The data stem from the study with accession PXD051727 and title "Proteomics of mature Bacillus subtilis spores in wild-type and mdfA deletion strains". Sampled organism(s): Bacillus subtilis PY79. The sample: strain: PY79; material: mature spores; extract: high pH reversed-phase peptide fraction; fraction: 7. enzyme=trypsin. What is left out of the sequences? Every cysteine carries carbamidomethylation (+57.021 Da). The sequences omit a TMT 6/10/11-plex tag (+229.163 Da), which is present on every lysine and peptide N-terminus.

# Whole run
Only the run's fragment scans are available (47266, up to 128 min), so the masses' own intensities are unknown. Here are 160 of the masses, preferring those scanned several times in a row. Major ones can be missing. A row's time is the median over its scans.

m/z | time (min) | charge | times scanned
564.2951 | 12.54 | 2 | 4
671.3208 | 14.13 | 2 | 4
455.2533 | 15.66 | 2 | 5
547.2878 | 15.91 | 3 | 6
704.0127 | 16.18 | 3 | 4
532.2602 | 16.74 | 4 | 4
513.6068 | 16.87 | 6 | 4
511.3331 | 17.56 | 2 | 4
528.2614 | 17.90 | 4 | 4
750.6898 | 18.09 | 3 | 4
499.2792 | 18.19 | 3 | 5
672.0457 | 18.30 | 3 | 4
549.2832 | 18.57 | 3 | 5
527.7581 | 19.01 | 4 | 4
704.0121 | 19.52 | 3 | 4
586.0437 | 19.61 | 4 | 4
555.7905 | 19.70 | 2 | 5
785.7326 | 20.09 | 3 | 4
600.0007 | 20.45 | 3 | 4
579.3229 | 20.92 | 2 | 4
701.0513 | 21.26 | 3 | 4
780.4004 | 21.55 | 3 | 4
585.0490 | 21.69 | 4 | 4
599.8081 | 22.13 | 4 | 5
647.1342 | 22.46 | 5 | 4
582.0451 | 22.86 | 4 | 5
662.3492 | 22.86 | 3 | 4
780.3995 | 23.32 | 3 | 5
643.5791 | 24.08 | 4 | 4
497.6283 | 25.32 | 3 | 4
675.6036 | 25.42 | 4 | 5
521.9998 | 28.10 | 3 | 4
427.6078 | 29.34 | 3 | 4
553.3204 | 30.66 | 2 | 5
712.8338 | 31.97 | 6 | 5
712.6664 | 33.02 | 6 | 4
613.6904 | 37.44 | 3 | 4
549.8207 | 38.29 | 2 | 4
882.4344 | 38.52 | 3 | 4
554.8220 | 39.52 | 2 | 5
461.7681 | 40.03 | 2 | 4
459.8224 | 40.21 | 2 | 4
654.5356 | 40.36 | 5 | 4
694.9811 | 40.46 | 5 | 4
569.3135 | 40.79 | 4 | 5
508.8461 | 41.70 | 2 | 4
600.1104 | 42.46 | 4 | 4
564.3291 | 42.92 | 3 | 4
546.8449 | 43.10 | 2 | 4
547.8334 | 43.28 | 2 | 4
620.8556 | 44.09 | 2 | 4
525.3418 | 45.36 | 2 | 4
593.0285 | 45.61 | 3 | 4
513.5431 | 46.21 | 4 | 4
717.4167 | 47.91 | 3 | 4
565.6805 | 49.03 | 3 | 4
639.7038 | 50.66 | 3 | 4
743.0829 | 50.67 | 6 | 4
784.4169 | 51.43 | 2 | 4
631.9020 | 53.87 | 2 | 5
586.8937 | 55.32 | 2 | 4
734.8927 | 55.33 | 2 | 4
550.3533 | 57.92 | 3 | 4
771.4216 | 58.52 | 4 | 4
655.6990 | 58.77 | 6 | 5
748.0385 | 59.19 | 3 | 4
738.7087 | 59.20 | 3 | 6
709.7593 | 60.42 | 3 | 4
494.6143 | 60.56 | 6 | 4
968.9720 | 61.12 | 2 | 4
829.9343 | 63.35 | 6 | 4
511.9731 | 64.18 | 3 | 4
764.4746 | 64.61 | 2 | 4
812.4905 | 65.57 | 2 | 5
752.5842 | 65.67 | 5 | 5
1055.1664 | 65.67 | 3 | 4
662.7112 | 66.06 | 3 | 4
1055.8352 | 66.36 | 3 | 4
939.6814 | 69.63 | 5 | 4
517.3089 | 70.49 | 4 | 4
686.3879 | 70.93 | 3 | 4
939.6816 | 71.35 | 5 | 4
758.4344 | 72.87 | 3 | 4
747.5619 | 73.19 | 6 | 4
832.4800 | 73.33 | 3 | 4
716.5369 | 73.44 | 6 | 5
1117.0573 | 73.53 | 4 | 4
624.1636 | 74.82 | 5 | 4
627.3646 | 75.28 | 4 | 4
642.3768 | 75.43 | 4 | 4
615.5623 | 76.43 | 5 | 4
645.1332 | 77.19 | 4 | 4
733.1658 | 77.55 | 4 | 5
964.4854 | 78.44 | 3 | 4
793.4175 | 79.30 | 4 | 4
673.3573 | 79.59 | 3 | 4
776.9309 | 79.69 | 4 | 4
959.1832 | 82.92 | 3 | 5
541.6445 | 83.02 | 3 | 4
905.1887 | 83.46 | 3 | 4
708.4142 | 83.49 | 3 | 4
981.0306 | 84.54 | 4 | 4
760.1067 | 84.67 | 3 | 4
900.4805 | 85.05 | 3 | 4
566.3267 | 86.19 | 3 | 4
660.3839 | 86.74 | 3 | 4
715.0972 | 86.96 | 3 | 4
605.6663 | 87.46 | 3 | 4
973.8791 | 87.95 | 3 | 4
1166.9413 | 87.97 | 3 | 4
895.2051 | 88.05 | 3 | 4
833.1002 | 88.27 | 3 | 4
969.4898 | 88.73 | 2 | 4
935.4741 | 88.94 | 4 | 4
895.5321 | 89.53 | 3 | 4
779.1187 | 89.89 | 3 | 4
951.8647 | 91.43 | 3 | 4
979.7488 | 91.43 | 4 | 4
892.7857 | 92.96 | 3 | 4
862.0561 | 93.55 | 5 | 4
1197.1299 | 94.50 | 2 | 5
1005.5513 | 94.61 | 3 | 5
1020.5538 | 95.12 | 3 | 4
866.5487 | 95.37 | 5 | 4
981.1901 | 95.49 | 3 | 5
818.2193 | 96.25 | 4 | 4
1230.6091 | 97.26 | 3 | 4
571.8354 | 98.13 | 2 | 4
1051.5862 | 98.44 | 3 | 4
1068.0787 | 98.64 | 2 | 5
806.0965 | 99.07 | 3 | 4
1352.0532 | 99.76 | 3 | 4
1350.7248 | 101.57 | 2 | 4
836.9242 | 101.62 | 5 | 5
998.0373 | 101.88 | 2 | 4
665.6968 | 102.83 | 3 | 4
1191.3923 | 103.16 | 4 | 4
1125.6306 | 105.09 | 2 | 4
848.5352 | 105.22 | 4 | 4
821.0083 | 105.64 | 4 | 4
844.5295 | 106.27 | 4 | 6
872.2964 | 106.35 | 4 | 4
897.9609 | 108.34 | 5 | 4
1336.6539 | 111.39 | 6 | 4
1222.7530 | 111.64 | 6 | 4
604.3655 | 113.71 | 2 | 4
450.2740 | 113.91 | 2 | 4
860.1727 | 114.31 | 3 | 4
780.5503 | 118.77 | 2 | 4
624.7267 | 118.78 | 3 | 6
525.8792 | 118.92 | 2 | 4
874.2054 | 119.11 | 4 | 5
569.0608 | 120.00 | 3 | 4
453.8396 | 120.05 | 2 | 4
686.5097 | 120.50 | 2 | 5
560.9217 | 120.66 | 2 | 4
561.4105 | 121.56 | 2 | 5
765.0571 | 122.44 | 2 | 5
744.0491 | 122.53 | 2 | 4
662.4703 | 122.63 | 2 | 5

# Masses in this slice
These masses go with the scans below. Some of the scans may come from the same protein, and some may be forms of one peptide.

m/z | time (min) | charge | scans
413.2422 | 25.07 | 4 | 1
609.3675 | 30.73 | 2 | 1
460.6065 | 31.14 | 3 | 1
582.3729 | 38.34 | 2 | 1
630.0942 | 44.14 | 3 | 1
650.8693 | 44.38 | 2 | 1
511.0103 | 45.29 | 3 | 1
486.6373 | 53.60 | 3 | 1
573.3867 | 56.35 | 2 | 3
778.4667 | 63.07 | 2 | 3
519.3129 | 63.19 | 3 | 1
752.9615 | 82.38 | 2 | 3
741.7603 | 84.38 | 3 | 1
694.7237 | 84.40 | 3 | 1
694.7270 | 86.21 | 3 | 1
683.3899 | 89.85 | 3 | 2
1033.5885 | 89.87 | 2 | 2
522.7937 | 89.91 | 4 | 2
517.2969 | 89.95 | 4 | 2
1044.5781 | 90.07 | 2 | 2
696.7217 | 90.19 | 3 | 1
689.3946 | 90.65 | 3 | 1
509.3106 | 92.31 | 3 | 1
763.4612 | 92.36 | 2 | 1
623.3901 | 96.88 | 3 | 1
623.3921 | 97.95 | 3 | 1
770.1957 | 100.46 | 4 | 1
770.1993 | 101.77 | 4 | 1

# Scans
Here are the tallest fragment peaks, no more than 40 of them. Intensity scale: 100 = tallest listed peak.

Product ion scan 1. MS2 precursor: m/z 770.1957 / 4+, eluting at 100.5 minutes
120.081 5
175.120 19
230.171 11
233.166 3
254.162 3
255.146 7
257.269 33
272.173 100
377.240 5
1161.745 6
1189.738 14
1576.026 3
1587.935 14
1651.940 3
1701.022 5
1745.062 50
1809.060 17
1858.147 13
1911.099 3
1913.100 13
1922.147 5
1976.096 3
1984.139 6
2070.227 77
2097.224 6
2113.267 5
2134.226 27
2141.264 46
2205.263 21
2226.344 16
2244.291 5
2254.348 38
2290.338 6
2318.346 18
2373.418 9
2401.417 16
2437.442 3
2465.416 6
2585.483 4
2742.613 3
Top candidate: FLGGIKDM(ox)KDLPDALFIIDPR
Match confidence: 99%
Peak identities:
  175.120 y1
  272.173 y2
  377.240 b1
  1189.738 b7
  1809.060 b10
  1922.147 b11
  2134.226 b13
  2205.263 b14
  2318.346 b15
  2465.416 b16
  254.162 y2-18
  255.146 y2-17
  1745.062 b10-64
  1858.147 b11-64
  2070.227 b13-64
  2141.264 b14-64
  2254.348 b15-64
  2401.417 b16-64
  2742.613 b19-64
  1161.745 a7
  120.081 Imm-F
  230.171 whole tag

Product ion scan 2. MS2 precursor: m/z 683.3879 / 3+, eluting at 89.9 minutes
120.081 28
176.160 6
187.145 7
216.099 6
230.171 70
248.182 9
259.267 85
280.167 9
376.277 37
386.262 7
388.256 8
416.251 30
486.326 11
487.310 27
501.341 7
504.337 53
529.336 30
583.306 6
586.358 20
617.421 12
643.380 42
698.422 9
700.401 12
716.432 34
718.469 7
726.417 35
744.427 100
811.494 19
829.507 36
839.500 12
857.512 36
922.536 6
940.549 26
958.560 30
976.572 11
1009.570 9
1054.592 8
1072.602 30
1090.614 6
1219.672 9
Top candidate: WLGGTLTNFE(-h2o)TIQK
Match confidence: 80%
Other possibilities: WLGGTLTNFET(-h2o)IQK, 5%
Peak identities, taking the likeliest candidate:
  376.277 y1
  504.337 y2
  617.421 y3
  718.469 y4
  829.507 y5
  976.572 y6
  1090.614 y7
  416.251 b1
  529.336 b2
  586.358 b3
  643.380 b4
  744.427 b5
  857.512 b6
  958.560 b7
  1072.602 b8
  1219.672 b9
  486.326 y2-18
  487.310 y2-17
  811.494 y5-18
  726.417 b5-18
  839.500 b6-18
  940.549 b7-18
  1054.592 b8-18
  388.256 a1
  501.341 a2
  716.432 a5
  216.099 internal-TN
  120.081 Imm-F
  230.171 whole tag

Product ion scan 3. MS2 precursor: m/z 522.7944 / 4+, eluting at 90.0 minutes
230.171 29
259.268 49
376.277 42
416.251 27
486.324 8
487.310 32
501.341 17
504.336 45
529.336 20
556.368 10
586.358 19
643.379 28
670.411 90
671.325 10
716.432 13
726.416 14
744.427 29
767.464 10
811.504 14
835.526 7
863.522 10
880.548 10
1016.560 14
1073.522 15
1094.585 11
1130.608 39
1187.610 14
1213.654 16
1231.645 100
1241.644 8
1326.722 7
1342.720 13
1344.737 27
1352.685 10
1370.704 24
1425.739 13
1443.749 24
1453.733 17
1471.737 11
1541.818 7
Top candidate: WLGGTLTNFETIQK, carrying a sodium ion in place of a proton (+21.982 Da) at an undetermined site
Match confidence: 90%
Peak identities:
  376.277 y1
  504.336 y2
  1016.560 y6
  1130.608 y7
  1231.645 y8
  1344.737 y9
  416.251 b1
  529.336 b2
  586.358 b3
  643.379 b4
  744.427 b5
  1370.704 b10
  1471.737 b11
  486.324 y2-18
  487.310 y2-17
  1213.654 y8-18
  1326.722 y9-18
  1541.818 y12-18
  726.416 b5-18
  1352.685 b10-18
  1453.733 b11-18
  501.341 a2
  716.432 a5
  1443.749 a11
  230.171 whole tag

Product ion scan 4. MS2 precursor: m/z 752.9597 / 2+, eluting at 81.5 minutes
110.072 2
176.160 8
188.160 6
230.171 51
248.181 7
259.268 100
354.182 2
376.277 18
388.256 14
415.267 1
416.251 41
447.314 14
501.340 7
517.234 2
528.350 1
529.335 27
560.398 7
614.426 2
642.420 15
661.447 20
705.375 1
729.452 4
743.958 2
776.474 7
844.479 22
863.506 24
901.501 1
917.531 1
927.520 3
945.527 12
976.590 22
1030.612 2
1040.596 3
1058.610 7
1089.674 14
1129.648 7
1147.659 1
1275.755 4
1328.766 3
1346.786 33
Top candidate: WIISDTLAK
Match confidence: 99%
Peak identities:
  376.277 y1
  447.314 y2
  560.398 y3
  661.447 y4
  776.474 y5
  863.506 y6
  976.590 y7
  1089.674 y8
  416.251 b1
  529.335 b2
  642.420 b3
  729.452 b4
  844.479 b5
  945.527 b6
  1058.610 b7
  1129.648 b8
  927.520 b6-18
  1040.596 b7-18
  388.256 a1
  501.340 a2
  614.426 a3
  917.531 a6
  1030.612 a7
  743.958 precursor-18^2
  230.171 whole tag

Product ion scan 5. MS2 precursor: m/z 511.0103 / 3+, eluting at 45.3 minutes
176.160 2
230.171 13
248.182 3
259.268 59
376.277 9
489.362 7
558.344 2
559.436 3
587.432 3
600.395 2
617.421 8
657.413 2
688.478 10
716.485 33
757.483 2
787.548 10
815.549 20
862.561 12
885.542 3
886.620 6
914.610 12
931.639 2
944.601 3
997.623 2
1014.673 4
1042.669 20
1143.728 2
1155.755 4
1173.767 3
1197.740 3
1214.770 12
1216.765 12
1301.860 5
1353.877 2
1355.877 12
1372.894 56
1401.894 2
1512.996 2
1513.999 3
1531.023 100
Top candidate: KEVVQLK
Match confidence: 99%
Peak identities:
  376.277 y1
  489.362 y2
  617.421 y3
  944.601 y6
  587.432 b1
  815.549 b3
  914.610 b4
  1042.669 b5
  1155.755 b6
  600.395 y3-17
  559.436 a1
  688.478 a2
  787.548 a3
  886.620 a4
  1014.673 a5
  1531.023 precursor
  230.171 whole tag

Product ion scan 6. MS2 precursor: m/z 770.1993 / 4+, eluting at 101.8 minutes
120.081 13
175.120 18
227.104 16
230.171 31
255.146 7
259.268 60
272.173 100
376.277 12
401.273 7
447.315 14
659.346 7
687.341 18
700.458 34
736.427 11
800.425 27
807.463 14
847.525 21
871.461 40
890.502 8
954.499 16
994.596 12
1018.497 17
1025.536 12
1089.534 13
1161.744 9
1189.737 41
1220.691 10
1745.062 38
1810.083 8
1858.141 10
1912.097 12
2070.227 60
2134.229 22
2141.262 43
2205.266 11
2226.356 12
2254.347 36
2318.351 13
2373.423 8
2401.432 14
Same precursor as scan 1. Shared peaks include scan 1's b7, b13, b14, b15, y1 and y2.
Top candidate: FLGGIKDM(ox)KDLPDALFIIDPR
Match confidence: 90%
Peak identities:
  175.120 y1
  272.173 y2
  1189.737 b7
  847.525 b9^2
  2134.229 b13
  2205.266 b14
  2318.351 b15
  255.146 y2-17
  1745.062 b10-64
  1858.141 b11-64
  2070.227 b13-64
  2141.262 b14-64
  2254.347 b15-64
  2401.432 b16-64
  1161.744 a7
  120.081 Imm-F
  230.171 whole tag

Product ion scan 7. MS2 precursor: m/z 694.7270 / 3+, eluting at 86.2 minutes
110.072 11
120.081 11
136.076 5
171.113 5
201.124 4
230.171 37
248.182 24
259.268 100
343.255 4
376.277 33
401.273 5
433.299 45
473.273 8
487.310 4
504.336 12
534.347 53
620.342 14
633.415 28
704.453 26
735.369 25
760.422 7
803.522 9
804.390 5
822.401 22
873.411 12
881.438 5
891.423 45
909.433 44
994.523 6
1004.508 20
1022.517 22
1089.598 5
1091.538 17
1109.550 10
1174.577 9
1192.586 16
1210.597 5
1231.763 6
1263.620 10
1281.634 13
Top candidate: W(ox)LGGTLTNFETIQK
Match confidence: 35%
Peak identities:
  376.277 y1
  504.336 y2
  760.422 b5
  487.310 y2-17
  120.081 Imm-F
  230.171 whole tag

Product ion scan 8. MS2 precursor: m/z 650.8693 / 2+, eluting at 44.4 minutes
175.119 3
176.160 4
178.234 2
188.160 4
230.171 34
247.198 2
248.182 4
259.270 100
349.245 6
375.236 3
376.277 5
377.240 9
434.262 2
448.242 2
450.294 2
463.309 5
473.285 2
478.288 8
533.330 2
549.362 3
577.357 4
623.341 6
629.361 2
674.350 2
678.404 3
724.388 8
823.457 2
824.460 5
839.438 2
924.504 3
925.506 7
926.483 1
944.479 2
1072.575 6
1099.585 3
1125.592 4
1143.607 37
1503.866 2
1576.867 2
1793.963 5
Top candidate: FTVTCSK
Match confidence: 99%
Peak identities:
  376.277 y1
  463.309 y2
  623.341 y3
  724.388 y4
  823.457 y5
  924.504 y6
  377.240 b1
  478.288 b2
  577.357 b3
  678.404 b4
  349.245 a1
  450.294 a2
  549.362 a3
  230.171 whole tag

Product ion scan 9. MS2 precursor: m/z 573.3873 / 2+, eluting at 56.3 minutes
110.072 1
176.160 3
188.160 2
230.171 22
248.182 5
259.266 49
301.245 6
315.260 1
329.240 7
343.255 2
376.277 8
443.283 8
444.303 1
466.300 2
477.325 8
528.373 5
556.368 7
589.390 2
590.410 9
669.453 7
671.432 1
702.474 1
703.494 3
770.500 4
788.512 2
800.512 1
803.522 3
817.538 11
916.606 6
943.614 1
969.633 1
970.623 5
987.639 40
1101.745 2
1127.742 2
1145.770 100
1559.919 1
Top candidate: VIAVGTK
Match confidence: 30%
Peak identities:
  376.277 y1
  477.325 y2
  817.538 y6
  329.240 b1
  669.453 b5
  770.500 b6
  800.512 y6-17
  301.245 a1
  1145.770 precursor
  230.171 whole tag

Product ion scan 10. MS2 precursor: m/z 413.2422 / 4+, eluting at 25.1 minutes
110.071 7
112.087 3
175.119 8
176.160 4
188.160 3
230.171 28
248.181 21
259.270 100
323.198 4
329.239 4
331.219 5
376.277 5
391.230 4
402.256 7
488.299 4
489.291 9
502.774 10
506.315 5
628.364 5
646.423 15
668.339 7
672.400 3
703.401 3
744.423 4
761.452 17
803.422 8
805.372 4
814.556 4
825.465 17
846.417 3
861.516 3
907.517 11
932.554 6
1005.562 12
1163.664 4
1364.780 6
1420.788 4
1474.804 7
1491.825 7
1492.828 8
Top candidate: TASRPFDKNR
Match confidence: 99%
Peak identities:
  175.119 y1
  646.423 y3
  761.452 y4
  1005.562 y6
  331.219 b1
  402.256 b2
  489.291 b3
  323.198 b4^2
  502.774 b7^2
  744.423 y4-17
  628.364 b4-17
  672.400 b8-18^2
  112.087 Imm-R-17
  230.171 whole tag

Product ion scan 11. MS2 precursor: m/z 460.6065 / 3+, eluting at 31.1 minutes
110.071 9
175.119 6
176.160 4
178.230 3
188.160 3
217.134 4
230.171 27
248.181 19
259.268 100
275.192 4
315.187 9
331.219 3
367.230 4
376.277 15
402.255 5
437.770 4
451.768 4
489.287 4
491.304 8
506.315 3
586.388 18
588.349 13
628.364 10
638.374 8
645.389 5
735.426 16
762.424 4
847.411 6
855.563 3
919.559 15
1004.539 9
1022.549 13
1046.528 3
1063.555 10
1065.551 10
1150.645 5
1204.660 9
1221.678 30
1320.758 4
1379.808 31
Relative to scan 10, the neutral mass is about 270.14 Da lighter. Shared peaks include that scan's b1, b2 and b3. Moved by the same mass: that scan's y3 to 376.277 (y1 here), y4 to 491.304 (y2 here), y6 to 735.426 (y4 here).
Top candidate: TASRPFDK
Match confidence: 99%
Peak identities:
  376.277 y1
  491.304 y2
  638.374 y3
  735.426 y4
  331.219 b1
  402.255 b2
  489.287 b3
  645.389 b4
  1004.539 b7
  628.364 b4-17
  1379.808 precursor
  230.171 whole tag

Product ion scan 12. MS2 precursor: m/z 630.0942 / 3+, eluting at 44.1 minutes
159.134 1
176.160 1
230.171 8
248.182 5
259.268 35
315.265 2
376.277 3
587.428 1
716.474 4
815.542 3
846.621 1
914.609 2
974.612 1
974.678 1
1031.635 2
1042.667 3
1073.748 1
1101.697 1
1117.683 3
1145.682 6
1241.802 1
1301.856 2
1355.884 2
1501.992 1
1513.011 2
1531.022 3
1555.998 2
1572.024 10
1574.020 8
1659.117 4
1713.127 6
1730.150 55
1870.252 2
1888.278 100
Compared with scan 5, the neutral mass is about 357.25 Da heavier. Shared peaks include scan 5's b1, b3, b4, b5 and y1. Moved by the same mass: scan 5's b6 to 1513.011 (b7 here), y2 to 846.621 (y3 here), y3 to 974.678 (y4 here), y6 to 1301.856 (y7 here).
Top candidate: KEVVQLKK
Match confidence: 90%
Peak identities:
  376.277 y1
  846.621 y3
  974.678 y4
  1073.748 y5
  1301.856 y7
  587.428 b1
  716.474 b2
  815.542 b3
  914.609 b4
  1042.667 b5
  1513.011 b7
  1888.278 precursor
  230.171 whole tag

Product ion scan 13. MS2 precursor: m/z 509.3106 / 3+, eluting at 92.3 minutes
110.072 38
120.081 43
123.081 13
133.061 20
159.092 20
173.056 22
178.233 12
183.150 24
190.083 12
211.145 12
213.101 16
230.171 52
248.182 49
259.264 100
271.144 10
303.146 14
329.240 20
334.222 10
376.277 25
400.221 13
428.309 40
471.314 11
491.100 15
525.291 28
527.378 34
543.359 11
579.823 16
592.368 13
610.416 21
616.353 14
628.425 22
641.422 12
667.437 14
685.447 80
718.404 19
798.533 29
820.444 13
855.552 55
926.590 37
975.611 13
Top candidate: VVVTGLGALSPLGN
Match confidence: 99%
Peak identities:
  133.061 y1
  190.083 y2
  400.221 y4
  329.240 b1
  428.309 b2
  527.378 b3
  628.425 b4
  685.447 b5
  798.533 b6
  855.552 b7
  926.590 b8
  173.056 y2-17
  610.416 b4-18
  667.437 b5-18
  183.150 internal-PL-28
  211.145 internal-PL
  230.171 whole tag

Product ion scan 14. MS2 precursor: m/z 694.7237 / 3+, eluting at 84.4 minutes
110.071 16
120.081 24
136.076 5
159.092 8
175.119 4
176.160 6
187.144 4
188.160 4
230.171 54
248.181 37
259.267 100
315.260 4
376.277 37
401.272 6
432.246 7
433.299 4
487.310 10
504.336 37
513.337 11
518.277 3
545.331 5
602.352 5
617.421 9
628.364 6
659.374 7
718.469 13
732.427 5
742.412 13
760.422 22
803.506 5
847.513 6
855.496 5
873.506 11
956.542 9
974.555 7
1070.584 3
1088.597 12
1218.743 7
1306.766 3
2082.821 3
Top candidate: W(ox)LGGTLTNFETIQK
Match confidence: 90%
Peak identities:
  376.277 y1
  504.336 y2
  617.421 y3
  718.469 y4
  847.513 y5
  432.246 b1
  545.331 b2
  602.352 b3
  659.374 b4
  760.422 b5
  873.506 b6
  974.555 b7
  1088.597 b8
  487.310 y2-17
  742.412 b5-18
  855.496 b6-18
  956.542 b7-18
  1070.584 b8-18
  732.427 a5
  120.081 Imm-F
  159.092 Imm-W
  230.171 whole tag

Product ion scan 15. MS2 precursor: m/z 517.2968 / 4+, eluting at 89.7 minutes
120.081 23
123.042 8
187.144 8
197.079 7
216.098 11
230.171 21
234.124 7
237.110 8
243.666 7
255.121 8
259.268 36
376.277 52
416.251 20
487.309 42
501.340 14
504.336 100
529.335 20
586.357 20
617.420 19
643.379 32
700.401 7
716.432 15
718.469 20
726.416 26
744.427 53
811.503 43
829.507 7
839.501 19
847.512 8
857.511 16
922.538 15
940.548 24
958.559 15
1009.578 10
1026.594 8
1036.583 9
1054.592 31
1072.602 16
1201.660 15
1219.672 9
Relative to scan 14, this peptide measures about 15.99 Da lighter. Recurring here: that scan's y1, y2, y3, y4 and y5. Moved by the same mass: that scan's b1 to 416.251, b2 to 529.335, b3 to 586.357, b4 to 643.379, b5 to 744.427.
Top candidate: WLGGTLTNFETIQK
Match confidence: 99%
Peak identities:
  376.277 y1
  504.336 y2
  617.420 y3
  718.469 y4
  847.512 y5
  416.251 b1
  529.335 b2
  586.357 b3
  643.379 b4
  744.427 b5
  857.511 b6
  958.559 b7
  1072.602 b8
  1219.672 b9
  487.309 y2-17
  829.507 y5-18
  726.416 b5-18
  839.501 b6-18
  940.548 b7-18
  1054.592 b8-18
  1201.660 b9-18
  501.340 a2
  716.432 a5
  216.098 internal-TN
  120.081 Imm-F
  230.171 whole tag

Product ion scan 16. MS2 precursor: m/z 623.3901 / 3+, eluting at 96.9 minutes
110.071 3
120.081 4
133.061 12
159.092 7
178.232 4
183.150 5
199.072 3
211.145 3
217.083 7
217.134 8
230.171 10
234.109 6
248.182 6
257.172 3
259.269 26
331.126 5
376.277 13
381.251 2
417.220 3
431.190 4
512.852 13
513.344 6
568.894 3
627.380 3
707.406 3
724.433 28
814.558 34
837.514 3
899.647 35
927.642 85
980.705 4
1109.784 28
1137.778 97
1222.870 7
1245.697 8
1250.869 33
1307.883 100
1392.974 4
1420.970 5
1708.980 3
Top candidate: KLNIPIIGIVDTN
Match confidence: 99%
Peak identities:
  133.061 y1
  234.109 y2
  814.558 b3
  927.642 b4
  512.852 b5^2
  1137.778 b6
  1250.869 b7
  1307.883 b8
  1420.970 b9
  217.083 y2-17
  331.126 y3-18
  899.647 a4
  1109.784 a6
  1222.870 a7
  1392.974 a9
  183.150 internal-IP-28
  211.145 internal-IP
  381.251 internal-PIIG
  230.171 whole tag

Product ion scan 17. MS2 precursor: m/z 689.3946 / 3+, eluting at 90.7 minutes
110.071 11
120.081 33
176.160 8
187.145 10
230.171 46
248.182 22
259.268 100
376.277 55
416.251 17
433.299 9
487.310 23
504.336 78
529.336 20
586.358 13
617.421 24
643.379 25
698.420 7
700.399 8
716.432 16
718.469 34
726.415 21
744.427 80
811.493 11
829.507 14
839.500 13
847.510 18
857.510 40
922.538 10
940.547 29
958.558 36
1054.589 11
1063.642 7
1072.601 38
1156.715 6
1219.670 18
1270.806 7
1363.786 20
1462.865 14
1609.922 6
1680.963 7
Same neutral mass as scan 15, at another charge. Recurring here: scan 15's b7, b8, b9, y1, y2, y3, y4 and y5.
Top candidate: WLGGTLTNFETIQK
Match confidence: 99%
Peak identities:
  376.277 y1
  504.336 y2
  617.421 y3
  718.469 y4
  847.510 y5
  416.251 b1
  529.336 b2
  586.358 b3
  643.379 b4
  744.427 b5
  857.510 b6
  958.558 b7
  1072.601 b8
  1219.670 b9
  487.310 y2-17
  829.507 y5-18
  726.415 b5-18
  839.500 b6-18
  940.547 b7-18
  1054.589 b8-18
  716.432 a5
  120.081 Imm-F
  230.171 whole tag

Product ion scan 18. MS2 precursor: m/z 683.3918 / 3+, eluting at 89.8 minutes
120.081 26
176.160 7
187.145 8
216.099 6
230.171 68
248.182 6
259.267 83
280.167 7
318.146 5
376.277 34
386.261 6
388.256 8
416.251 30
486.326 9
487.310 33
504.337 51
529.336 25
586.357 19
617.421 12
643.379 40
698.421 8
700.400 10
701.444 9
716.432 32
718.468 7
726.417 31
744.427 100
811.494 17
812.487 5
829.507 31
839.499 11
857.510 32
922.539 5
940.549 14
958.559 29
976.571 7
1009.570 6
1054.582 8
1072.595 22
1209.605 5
Compared with scan 15, the neutral mass is about 18.00 Da lighter. The peaks in common include scan 15's b5, b6, b7, b8, y1, y2, y3 and y4. Moved by the same mass: that scan's y5 to 829.507.
Top candidate: WLGGTLTNFE(-h2o)TIQK
Match confidence: 85%
Peak identities:
  376.277 y1
  504.337 y2
  617.421 y3
  718.468 y4
  829.507 y5
  976.571 y6
  416.251 b1
  529.336 b2
  586.357 b3
  643.379 b4
  744.427 b5
  857.510 b6
  958.559 b7
  1072.595 b8
  486.326 y2-18
  487.310 y2-17
  701.444 y4-17
  811.494 y5-18
  726.417 b5-18
  839.499 b6-18
  940.549 b7-18
  388.256 a1
  716.432 a5
  216.099 internal-TN
  120.081 Imm-F
  230.171 whole tag

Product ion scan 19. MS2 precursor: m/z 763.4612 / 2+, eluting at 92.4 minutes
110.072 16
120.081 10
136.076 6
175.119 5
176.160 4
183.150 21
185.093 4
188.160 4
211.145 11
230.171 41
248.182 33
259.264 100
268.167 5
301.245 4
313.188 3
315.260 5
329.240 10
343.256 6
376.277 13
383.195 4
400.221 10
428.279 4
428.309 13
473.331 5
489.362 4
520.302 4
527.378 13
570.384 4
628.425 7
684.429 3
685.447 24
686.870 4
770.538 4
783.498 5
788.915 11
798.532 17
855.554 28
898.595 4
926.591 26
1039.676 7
Same neutral mass as scan 13, at another charge and at about the same time. The peaks in common include that scan's b2, b3, b4, b5, b6, b7, b8 and y4.
Top candidate: VVVTGLGALSPLGN
Match confidence: 99%
Peak identities:
  400.221 y4
  329.240 b1
  428.309 b2
  527.378 b3
  628.425 b4
  685.447 b5
  798.532 b6
  855.554 b7
  926.591 b8
  1039.676 b9
  383.195 y4-17
  301.245 a1
  770.538 a6
  898.595 a8
  268.167 internal-PLG
  230.171 whole tag

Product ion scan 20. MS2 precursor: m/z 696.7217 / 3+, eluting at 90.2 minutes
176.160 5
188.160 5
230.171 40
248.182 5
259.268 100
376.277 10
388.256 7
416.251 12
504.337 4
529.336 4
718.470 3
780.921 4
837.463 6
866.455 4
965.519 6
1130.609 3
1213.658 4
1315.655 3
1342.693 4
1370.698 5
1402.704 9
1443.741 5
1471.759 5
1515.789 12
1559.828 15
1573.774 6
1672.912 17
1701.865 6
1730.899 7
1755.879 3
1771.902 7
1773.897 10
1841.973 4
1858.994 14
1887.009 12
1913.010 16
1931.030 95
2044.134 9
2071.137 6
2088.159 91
The same neutral mass as scan 3, in a different charge state and at about the same time. Recurring here: that scan's b1, b2, b10, b11, y1, y2 and y7.
Top candidate: WLGGTLTNFETIQK plus a sodium ion in place of a proton (+21.982 Da), site not determined
Match confidence: 90%
Peak identities:
  376.277 y1
  504.337 y2
  718.470 y4
  1130.609 y7
  1559.828 y12
  1672.912 y13
  416.251 b1
  529.336 b2
  1370.698 b10
  1471.759 b11
  388.256 a1
  2088.159 precursor
  230.171 whole tag

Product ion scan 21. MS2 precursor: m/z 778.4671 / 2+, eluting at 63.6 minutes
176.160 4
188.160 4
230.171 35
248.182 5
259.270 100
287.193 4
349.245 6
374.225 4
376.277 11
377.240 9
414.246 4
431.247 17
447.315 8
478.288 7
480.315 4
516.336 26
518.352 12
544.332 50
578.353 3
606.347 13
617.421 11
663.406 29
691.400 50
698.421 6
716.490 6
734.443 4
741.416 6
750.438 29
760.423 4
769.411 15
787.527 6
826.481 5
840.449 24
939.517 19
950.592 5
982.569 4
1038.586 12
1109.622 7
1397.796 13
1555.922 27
Top candidate: FTQYAVVAAK
Match confidence: 99%
Peak identities:
  376.277 y1
  447.315 y2
  518.352 y3
  617.421 y4
  716.490 y5
  787.527 y6
  950.592 y7
  377.240 b1
  478.288 b2
  606.347 b3
  769.411 b4
  840.449 b5
  939.517 b6
  1038.586 b7
  1109.622 b8
  349.245 a1
  578.353 a3
  741.416 a4
  1555.922 precursor
  230.171 whole tag

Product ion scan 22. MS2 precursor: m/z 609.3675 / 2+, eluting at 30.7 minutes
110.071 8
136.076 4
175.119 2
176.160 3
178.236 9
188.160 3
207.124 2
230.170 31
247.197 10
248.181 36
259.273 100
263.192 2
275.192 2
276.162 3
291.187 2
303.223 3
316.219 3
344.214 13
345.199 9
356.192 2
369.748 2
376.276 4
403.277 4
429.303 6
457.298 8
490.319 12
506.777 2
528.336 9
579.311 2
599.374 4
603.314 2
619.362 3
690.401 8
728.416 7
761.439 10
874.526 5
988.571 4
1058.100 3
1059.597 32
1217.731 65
Top candidate: NLAAEGGK
Match confidence: 99%
Peak identities:
  376.276 y1
  490.319 y3
  619.362 y4
  690.401 y5
  761.439 y6
  874.526 y7
  344.214 b1
  457.298 b2
  528.336 b3
  599.374 b4
  728.416 b5
  316.219 a1
  429.303 a2
  1217.731 precursor
  230.170 whole tag

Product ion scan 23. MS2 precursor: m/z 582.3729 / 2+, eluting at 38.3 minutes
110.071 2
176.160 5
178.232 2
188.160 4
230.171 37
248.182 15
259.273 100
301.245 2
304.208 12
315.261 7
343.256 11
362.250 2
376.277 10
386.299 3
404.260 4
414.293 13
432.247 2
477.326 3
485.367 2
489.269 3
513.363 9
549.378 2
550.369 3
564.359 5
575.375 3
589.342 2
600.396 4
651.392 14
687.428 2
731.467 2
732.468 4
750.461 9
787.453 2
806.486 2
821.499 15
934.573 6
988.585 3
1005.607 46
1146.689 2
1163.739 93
Top candidate: LAVSSTK
Match confidence: 99%
Peak identities:
  376.277 y1
  477.326 y2
  564.359 y3
  651.392 y4
  750.461 y5
  821.499 y6
  343.256 b1
  414.293 b2
  513.363 b3
  600.396 b4
  687.428 b5
  315.261 a1
  386.299 a2
  485.367 a3
  230.171 whole tag

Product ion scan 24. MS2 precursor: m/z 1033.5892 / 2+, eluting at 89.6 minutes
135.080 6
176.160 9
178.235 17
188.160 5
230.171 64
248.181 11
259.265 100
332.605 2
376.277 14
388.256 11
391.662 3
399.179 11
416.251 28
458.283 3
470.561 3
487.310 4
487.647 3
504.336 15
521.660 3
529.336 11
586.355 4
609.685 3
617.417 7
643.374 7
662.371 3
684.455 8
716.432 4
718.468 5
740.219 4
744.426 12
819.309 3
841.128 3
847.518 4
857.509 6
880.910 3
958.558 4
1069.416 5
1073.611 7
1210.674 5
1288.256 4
The same neutral mass as scan 17, in a different charge state. The peaks in common include that scan's b5, b6, b7, y1, y2, y3, y4 and y5.
Top candidate: WLGGTLTNFETIQK
Match confidence: 99%
Peak identities:
  376.277 y1
  504.336 y2
  617.417 y3
  718.468 y4
  847.518 y5
  416.251 b1
  529.336 b2
  586.355 b3
  643.374 b4
  744.426 b5
  857.509 b6
  958.558 b7
  487.310 y2-17
  388.256 a1
  716.432 a5
  230.171 whole tag

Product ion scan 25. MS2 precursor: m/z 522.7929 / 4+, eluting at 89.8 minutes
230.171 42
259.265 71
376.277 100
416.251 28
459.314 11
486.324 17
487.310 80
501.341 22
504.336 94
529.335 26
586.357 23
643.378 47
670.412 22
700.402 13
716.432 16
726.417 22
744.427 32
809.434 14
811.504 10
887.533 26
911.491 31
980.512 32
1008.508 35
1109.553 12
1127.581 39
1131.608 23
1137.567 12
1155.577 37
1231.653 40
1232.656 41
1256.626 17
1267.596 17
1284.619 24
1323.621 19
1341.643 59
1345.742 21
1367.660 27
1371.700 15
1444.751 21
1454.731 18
Same neutral mass as scan 20, at another charge and at about the same time. Shared peaks include that scan's b1, b2, y1 and y2.
Top candidate: WLGGTLTNFETIQK plus a sodium ion in place of a proton (+21.982 Da), site not determined
Match confidence: 90%
Peak identities:
  376.277 y1
  504.336 y2
  1231.653 y8
  416.251 b1
  529.335 b2
  586.357 b3
  643.378 b4
  744.427 b5
  486.324 y2-18
  487.310 y2-17
  726.417 b5-18
  1454.731 b11-17
  501.341 a2
  716.432 a5
  230.171 whole tag
  1232.656 y8 13C

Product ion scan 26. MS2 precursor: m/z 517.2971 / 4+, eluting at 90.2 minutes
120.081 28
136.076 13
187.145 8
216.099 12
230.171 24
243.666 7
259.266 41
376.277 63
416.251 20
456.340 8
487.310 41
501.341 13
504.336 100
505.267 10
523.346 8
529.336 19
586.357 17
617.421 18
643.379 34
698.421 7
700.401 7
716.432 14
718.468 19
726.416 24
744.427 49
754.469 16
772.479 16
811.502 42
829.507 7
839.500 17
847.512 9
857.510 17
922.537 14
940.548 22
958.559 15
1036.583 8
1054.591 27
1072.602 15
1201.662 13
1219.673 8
The same precursor as scan 15. Shared peaks include that scan's b7, b8, b9, y1, y2, y3, y4 and y5.
Top candidate: WLGGTLTNFETIQK
Match confidence: 99%
Peak identities:
  376.277 y1
  504.336 y2
  617.421 y3
  718.468 y4
  847.512 y5
  416.251 b1
  529.336 b2
  586.357 b3
  643.379 b4
  744.427 b5
  857.510 b6
  958.559 b7
  1072.602 b8
  1219.673 b9
  487.310 y2-17
  829.507 y5-18
  726.416 b5-18
  839.500 b6-18
  940.548 b7-18
  1054.591 b8-18
  1201.662 b9-18
  501.341 a2
  716.432 a5
  216.099 internal-TN
  120.081 Imm-F
  230.171 whole tag

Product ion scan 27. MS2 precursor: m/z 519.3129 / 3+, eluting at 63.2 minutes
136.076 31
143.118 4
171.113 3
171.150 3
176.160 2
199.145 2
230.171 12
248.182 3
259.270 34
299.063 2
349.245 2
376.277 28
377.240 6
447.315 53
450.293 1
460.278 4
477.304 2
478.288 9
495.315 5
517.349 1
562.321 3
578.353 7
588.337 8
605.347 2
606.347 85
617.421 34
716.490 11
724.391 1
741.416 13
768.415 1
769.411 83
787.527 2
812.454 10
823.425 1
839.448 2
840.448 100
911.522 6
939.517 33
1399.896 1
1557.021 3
Same neutral mass as scan 21, at another charge and at about the same time. The peaks in common include that scan's b4, b5, b6, y1, y2, y4, y5 and y6.
Top candidate: FTQYAVVAAK
Match confidence: 99%
Peak identities:
  376.277 y1
  447.315 y2
  617.421 y4
  716.490 y5
  787.527 y6
  377.240 b1
  478.288 b2
  606.347 b3
  769.411 b4
  840.448 b5
  939.517 b6
  460.278 b2-18
  588.337 b3-18
  823.425 b5-17
  349.245 a1
  450.293 a2
  578.353 a3
  741.416 a4
  812.454 a5
  911.522 a6
  143.118 internal-AV-28
  171.113 internal-AV
  171.150 internal-VV-28
  199.145 internal-VV
  136.076 Imm-Y
  230.171 whole tag

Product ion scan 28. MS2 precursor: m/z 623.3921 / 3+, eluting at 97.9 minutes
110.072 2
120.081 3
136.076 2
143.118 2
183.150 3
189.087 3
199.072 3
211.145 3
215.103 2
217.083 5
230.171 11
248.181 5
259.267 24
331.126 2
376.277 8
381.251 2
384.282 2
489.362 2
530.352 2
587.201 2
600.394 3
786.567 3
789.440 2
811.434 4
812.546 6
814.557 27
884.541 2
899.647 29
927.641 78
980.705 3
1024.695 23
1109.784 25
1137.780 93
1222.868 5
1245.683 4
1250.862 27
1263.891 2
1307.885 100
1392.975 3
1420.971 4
The same precursor as scan 16. Recurring here: scan 16's b3, b4, b6, b7, b8 and b9.
Top candidate: KLNIPIIGIVDTN
Match confidence: 99%
Peak identities:
  814.557 b3
  927.641 b4
  1024.695 b5
  1137.780 b6
  1250.862 b7
  1307.885 b8
  1420.971 b9
  217.083 y2-17
  331.126 y3-18
  786.567 a3
  899.647 a4
  1109.784 a6
  1222.868 a7
  1392.975 a9
  183.150 internal-IP-28
  211.145 internal-IP
  215.103 internal-VD
  381.251 internal-PIIG
  230.171 whole tag

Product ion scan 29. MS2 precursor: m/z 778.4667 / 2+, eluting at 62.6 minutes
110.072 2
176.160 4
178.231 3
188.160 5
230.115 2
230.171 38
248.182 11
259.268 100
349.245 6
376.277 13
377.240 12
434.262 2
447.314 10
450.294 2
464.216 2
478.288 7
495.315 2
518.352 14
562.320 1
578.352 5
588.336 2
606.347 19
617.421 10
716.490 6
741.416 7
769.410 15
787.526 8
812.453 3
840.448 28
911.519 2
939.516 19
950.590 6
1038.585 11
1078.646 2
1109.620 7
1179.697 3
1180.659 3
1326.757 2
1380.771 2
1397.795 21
Same precursor as scan 21. Shared peaks include scan 21's b8, y1, y2, y3, y4, y5, y6 and y7.
Top candidate: FTQYAVVAAK
Match confidence: 99%
Peak identities:
  376.277 y1
  447.314 y2
  518.352 y3
  617.421 y4
  716.490 y5
  787.526 y6
  950.590 y7
  1078.646 y8
  1179.697 y9
  377.240 b1
  478.288 b2
  606.347 b3
  769.410 b4
  840.448 b5
  939.516 b6
  1038.585 b7
  1109.620 b8
  1180.659 b9
  588.336 b3-18
  349.245 a1
  450.294 a2
  578.352 a3
  741.416 a4
  812.453 a5
  911.519 a6
  230.115 internal-TQ
  464.216 internal-TQYA
  230.171 whole tag

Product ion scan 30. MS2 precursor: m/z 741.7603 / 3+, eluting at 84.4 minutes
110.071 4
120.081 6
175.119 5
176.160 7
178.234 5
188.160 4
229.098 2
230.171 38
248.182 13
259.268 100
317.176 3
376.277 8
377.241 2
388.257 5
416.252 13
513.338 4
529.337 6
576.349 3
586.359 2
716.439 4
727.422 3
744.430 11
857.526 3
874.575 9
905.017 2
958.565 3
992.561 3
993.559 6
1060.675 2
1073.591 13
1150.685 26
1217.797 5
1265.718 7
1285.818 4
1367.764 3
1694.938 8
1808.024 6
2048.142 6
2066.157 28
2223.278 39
Against scan 24, the neutral mass is about 157.10 Da heavier. Recurring here: scan 24's b1, b2, b3, b5 and b7.
Top candidate: WLGGTLTN(deam)FETIQKR
Match confidence: 99%
Peak identities:
  175.119 y1
  874.575 y5
  1150.685 y7
  1265.718 y8
  1694.938 y13
  1808.024 y14
  416.252 b1
  529.337 b2
  586.359 b3
  744.430 b5
  958.565 b7
  1073.591 b8
  388.257 a1
  716.439 a5
  2223.278 precursor
  120.081 Imm-F
  230.171 whole tag

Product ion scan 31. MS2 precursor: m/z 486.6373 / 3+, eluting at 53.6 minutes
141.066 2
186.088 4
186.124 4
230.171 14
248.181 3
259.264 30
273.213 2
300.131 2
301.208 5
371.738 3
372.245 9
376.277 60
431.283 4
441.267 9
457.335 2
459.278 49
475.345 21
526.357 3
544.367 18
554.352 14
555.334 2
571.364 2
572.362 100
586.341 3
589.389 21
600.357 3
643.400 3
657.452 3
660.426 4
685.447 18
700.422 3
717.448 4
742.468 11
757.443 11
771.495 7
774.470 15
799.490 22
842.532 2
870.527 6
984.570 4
Top candidate: AGIEVERPK selected as M+1
Match confidence: 40%
Peak identities:
  376.277 y1
  301.208 b1
  600.357 b4
  984.570 b7
  273.213 a1
  572.362 a4
  230.171 whole tag

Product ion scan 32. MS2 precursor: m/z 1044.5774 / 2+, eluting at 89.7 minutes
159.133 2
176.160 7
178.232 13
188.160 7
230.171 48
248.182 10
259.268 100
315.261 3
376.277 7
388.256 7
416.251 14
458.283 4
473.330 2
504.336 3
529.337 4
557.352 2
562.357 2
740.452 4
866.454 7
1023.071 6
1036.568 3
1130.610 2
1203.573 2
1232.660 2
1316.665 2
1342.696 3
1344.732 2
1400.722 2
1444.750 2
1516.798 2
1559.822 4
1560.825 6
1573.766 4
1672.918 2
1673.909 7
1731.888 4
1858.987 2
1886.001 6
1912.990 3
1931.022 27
Top candidate: WLGGTLTNFETIQK with a sodium ion in place of a proton (+21.982 Da); the site is not settled
Match confidence: 40%
Peak identities:
  376.277 y1
  504.336 y2
  1130.610 y7
  1344.732 y9
  1559.822 y12
  1672.918 y13
  416.251 b1
  529.337 b2
  388.256 a1
  230.171 whole tag
  1560.825 y12 13C

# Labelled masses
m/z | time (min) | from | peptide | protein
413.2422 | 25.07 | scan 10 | TASRPFDKNR | fabF
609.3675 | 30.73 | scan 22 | NLAAEGGK | rpsB
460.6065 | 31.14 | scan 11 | TASRPFDK | fabF
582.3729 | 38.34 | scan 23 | LAVSSTK | fabF
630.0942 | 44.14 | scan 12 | KEVVQLKK | rpsB
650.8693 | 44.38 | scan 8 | FTVTCSK | truB
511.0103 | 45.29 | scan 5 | KEVVQLK | rpsB
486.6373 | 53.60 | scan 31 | AGIEVERPK selected as M+1 (only a guess) | truB, if the peptide is right
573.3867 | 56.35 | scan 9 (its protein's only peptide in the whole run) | VIAVGTK (only a guess) | yabE, if the peptide is right (rests on one peptide)
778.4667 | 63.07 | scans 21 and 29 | FTQYAVVAAK | fabF
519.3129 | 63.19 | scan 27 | FTQYAVVAAK | fabF
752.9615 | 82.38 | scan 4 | WIISDTLAK | truB
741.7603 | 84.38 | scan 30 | WLGGTLTN(deam)FETIQKR | rpsB
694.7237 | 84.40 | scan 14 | W(ox)LGGTLTNFETIQK | rpsB
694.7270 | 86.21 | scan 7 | W(ox)LGGTLTNFETIQK (only a guess) | rpsB, if the peptide is right
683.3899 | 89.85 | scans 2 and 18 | WLGGTLTNFE(-h2o)TIQK | rpsB
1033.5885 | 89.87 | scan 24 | WLGGTLTNFETIQK | rpsB
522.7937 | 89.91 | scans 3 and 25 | WLGGTLTNFETIQK and a sodium ion in place of a proton (+21.982 Da), position not fixed by the fragments | rpsB
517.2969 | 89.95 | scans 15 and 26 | WLGGTLTNFETIQK | rpsB
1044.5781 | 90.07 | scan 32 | WLGGTLTNFETIQK + a sodium ion in place of a proton (+21.982 Da) (site open) (only a guess) | rpsB, if the peptide is right
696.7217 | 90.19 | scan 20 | WLGGTLTNFETIQK plus a sodium ion in place of a proton (+21.982 Da), site not determined | rpsB
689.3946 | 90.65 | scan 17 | WLGGTLTNFETIQK | rpsB
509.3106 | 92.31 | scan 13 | VVVTGLGALSPLGN | fabF
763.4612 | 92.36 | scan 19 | VVVTGLGALSPLGN | fabF
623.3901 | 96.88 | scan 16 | KLNIPIIGIVDTN | rpsB
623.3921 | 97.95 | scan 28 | KLNIPIIGIVDTN | rpsB
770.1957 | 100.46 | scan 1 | FLGGIKDM(ox)KDLPDALFIIDPR | rpsB
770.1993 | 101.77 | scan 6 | FLGGIKDM(ox)KDLPDALFIIDPR | rpsB

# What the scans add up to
- Scans 1, 2, 3, 5, 6, 12, 14, 15, 16, 17, 18, 20, 22, 24, 25, 26, 28 and 30: 7 peptides of Small ribosomal subunit protein uS2 (rpsB, P21464). These scans cover residues 59-66, 96-110, 132-139, 147-167 and 178-190 of its 246 residues. Scans 7 and 32 may belong here too.
- Scans 4 and 8: 2 peptides of tRNA pseudouridine synthase B (truB, P32732). These scans cover residues 168-174 and 243-251 of its 309 residues. Scan 31 may belong here too.
- Scans 10, 11, 13, 19, 21, 23, 27 and 29: 5 peptides of 3-oxoacyl-[acyl-carrier-protein] synthase 2 (fabF, O34340). These scans cover residues 6-19, 74-83, 217-226 and 329-335 of its 413 residues.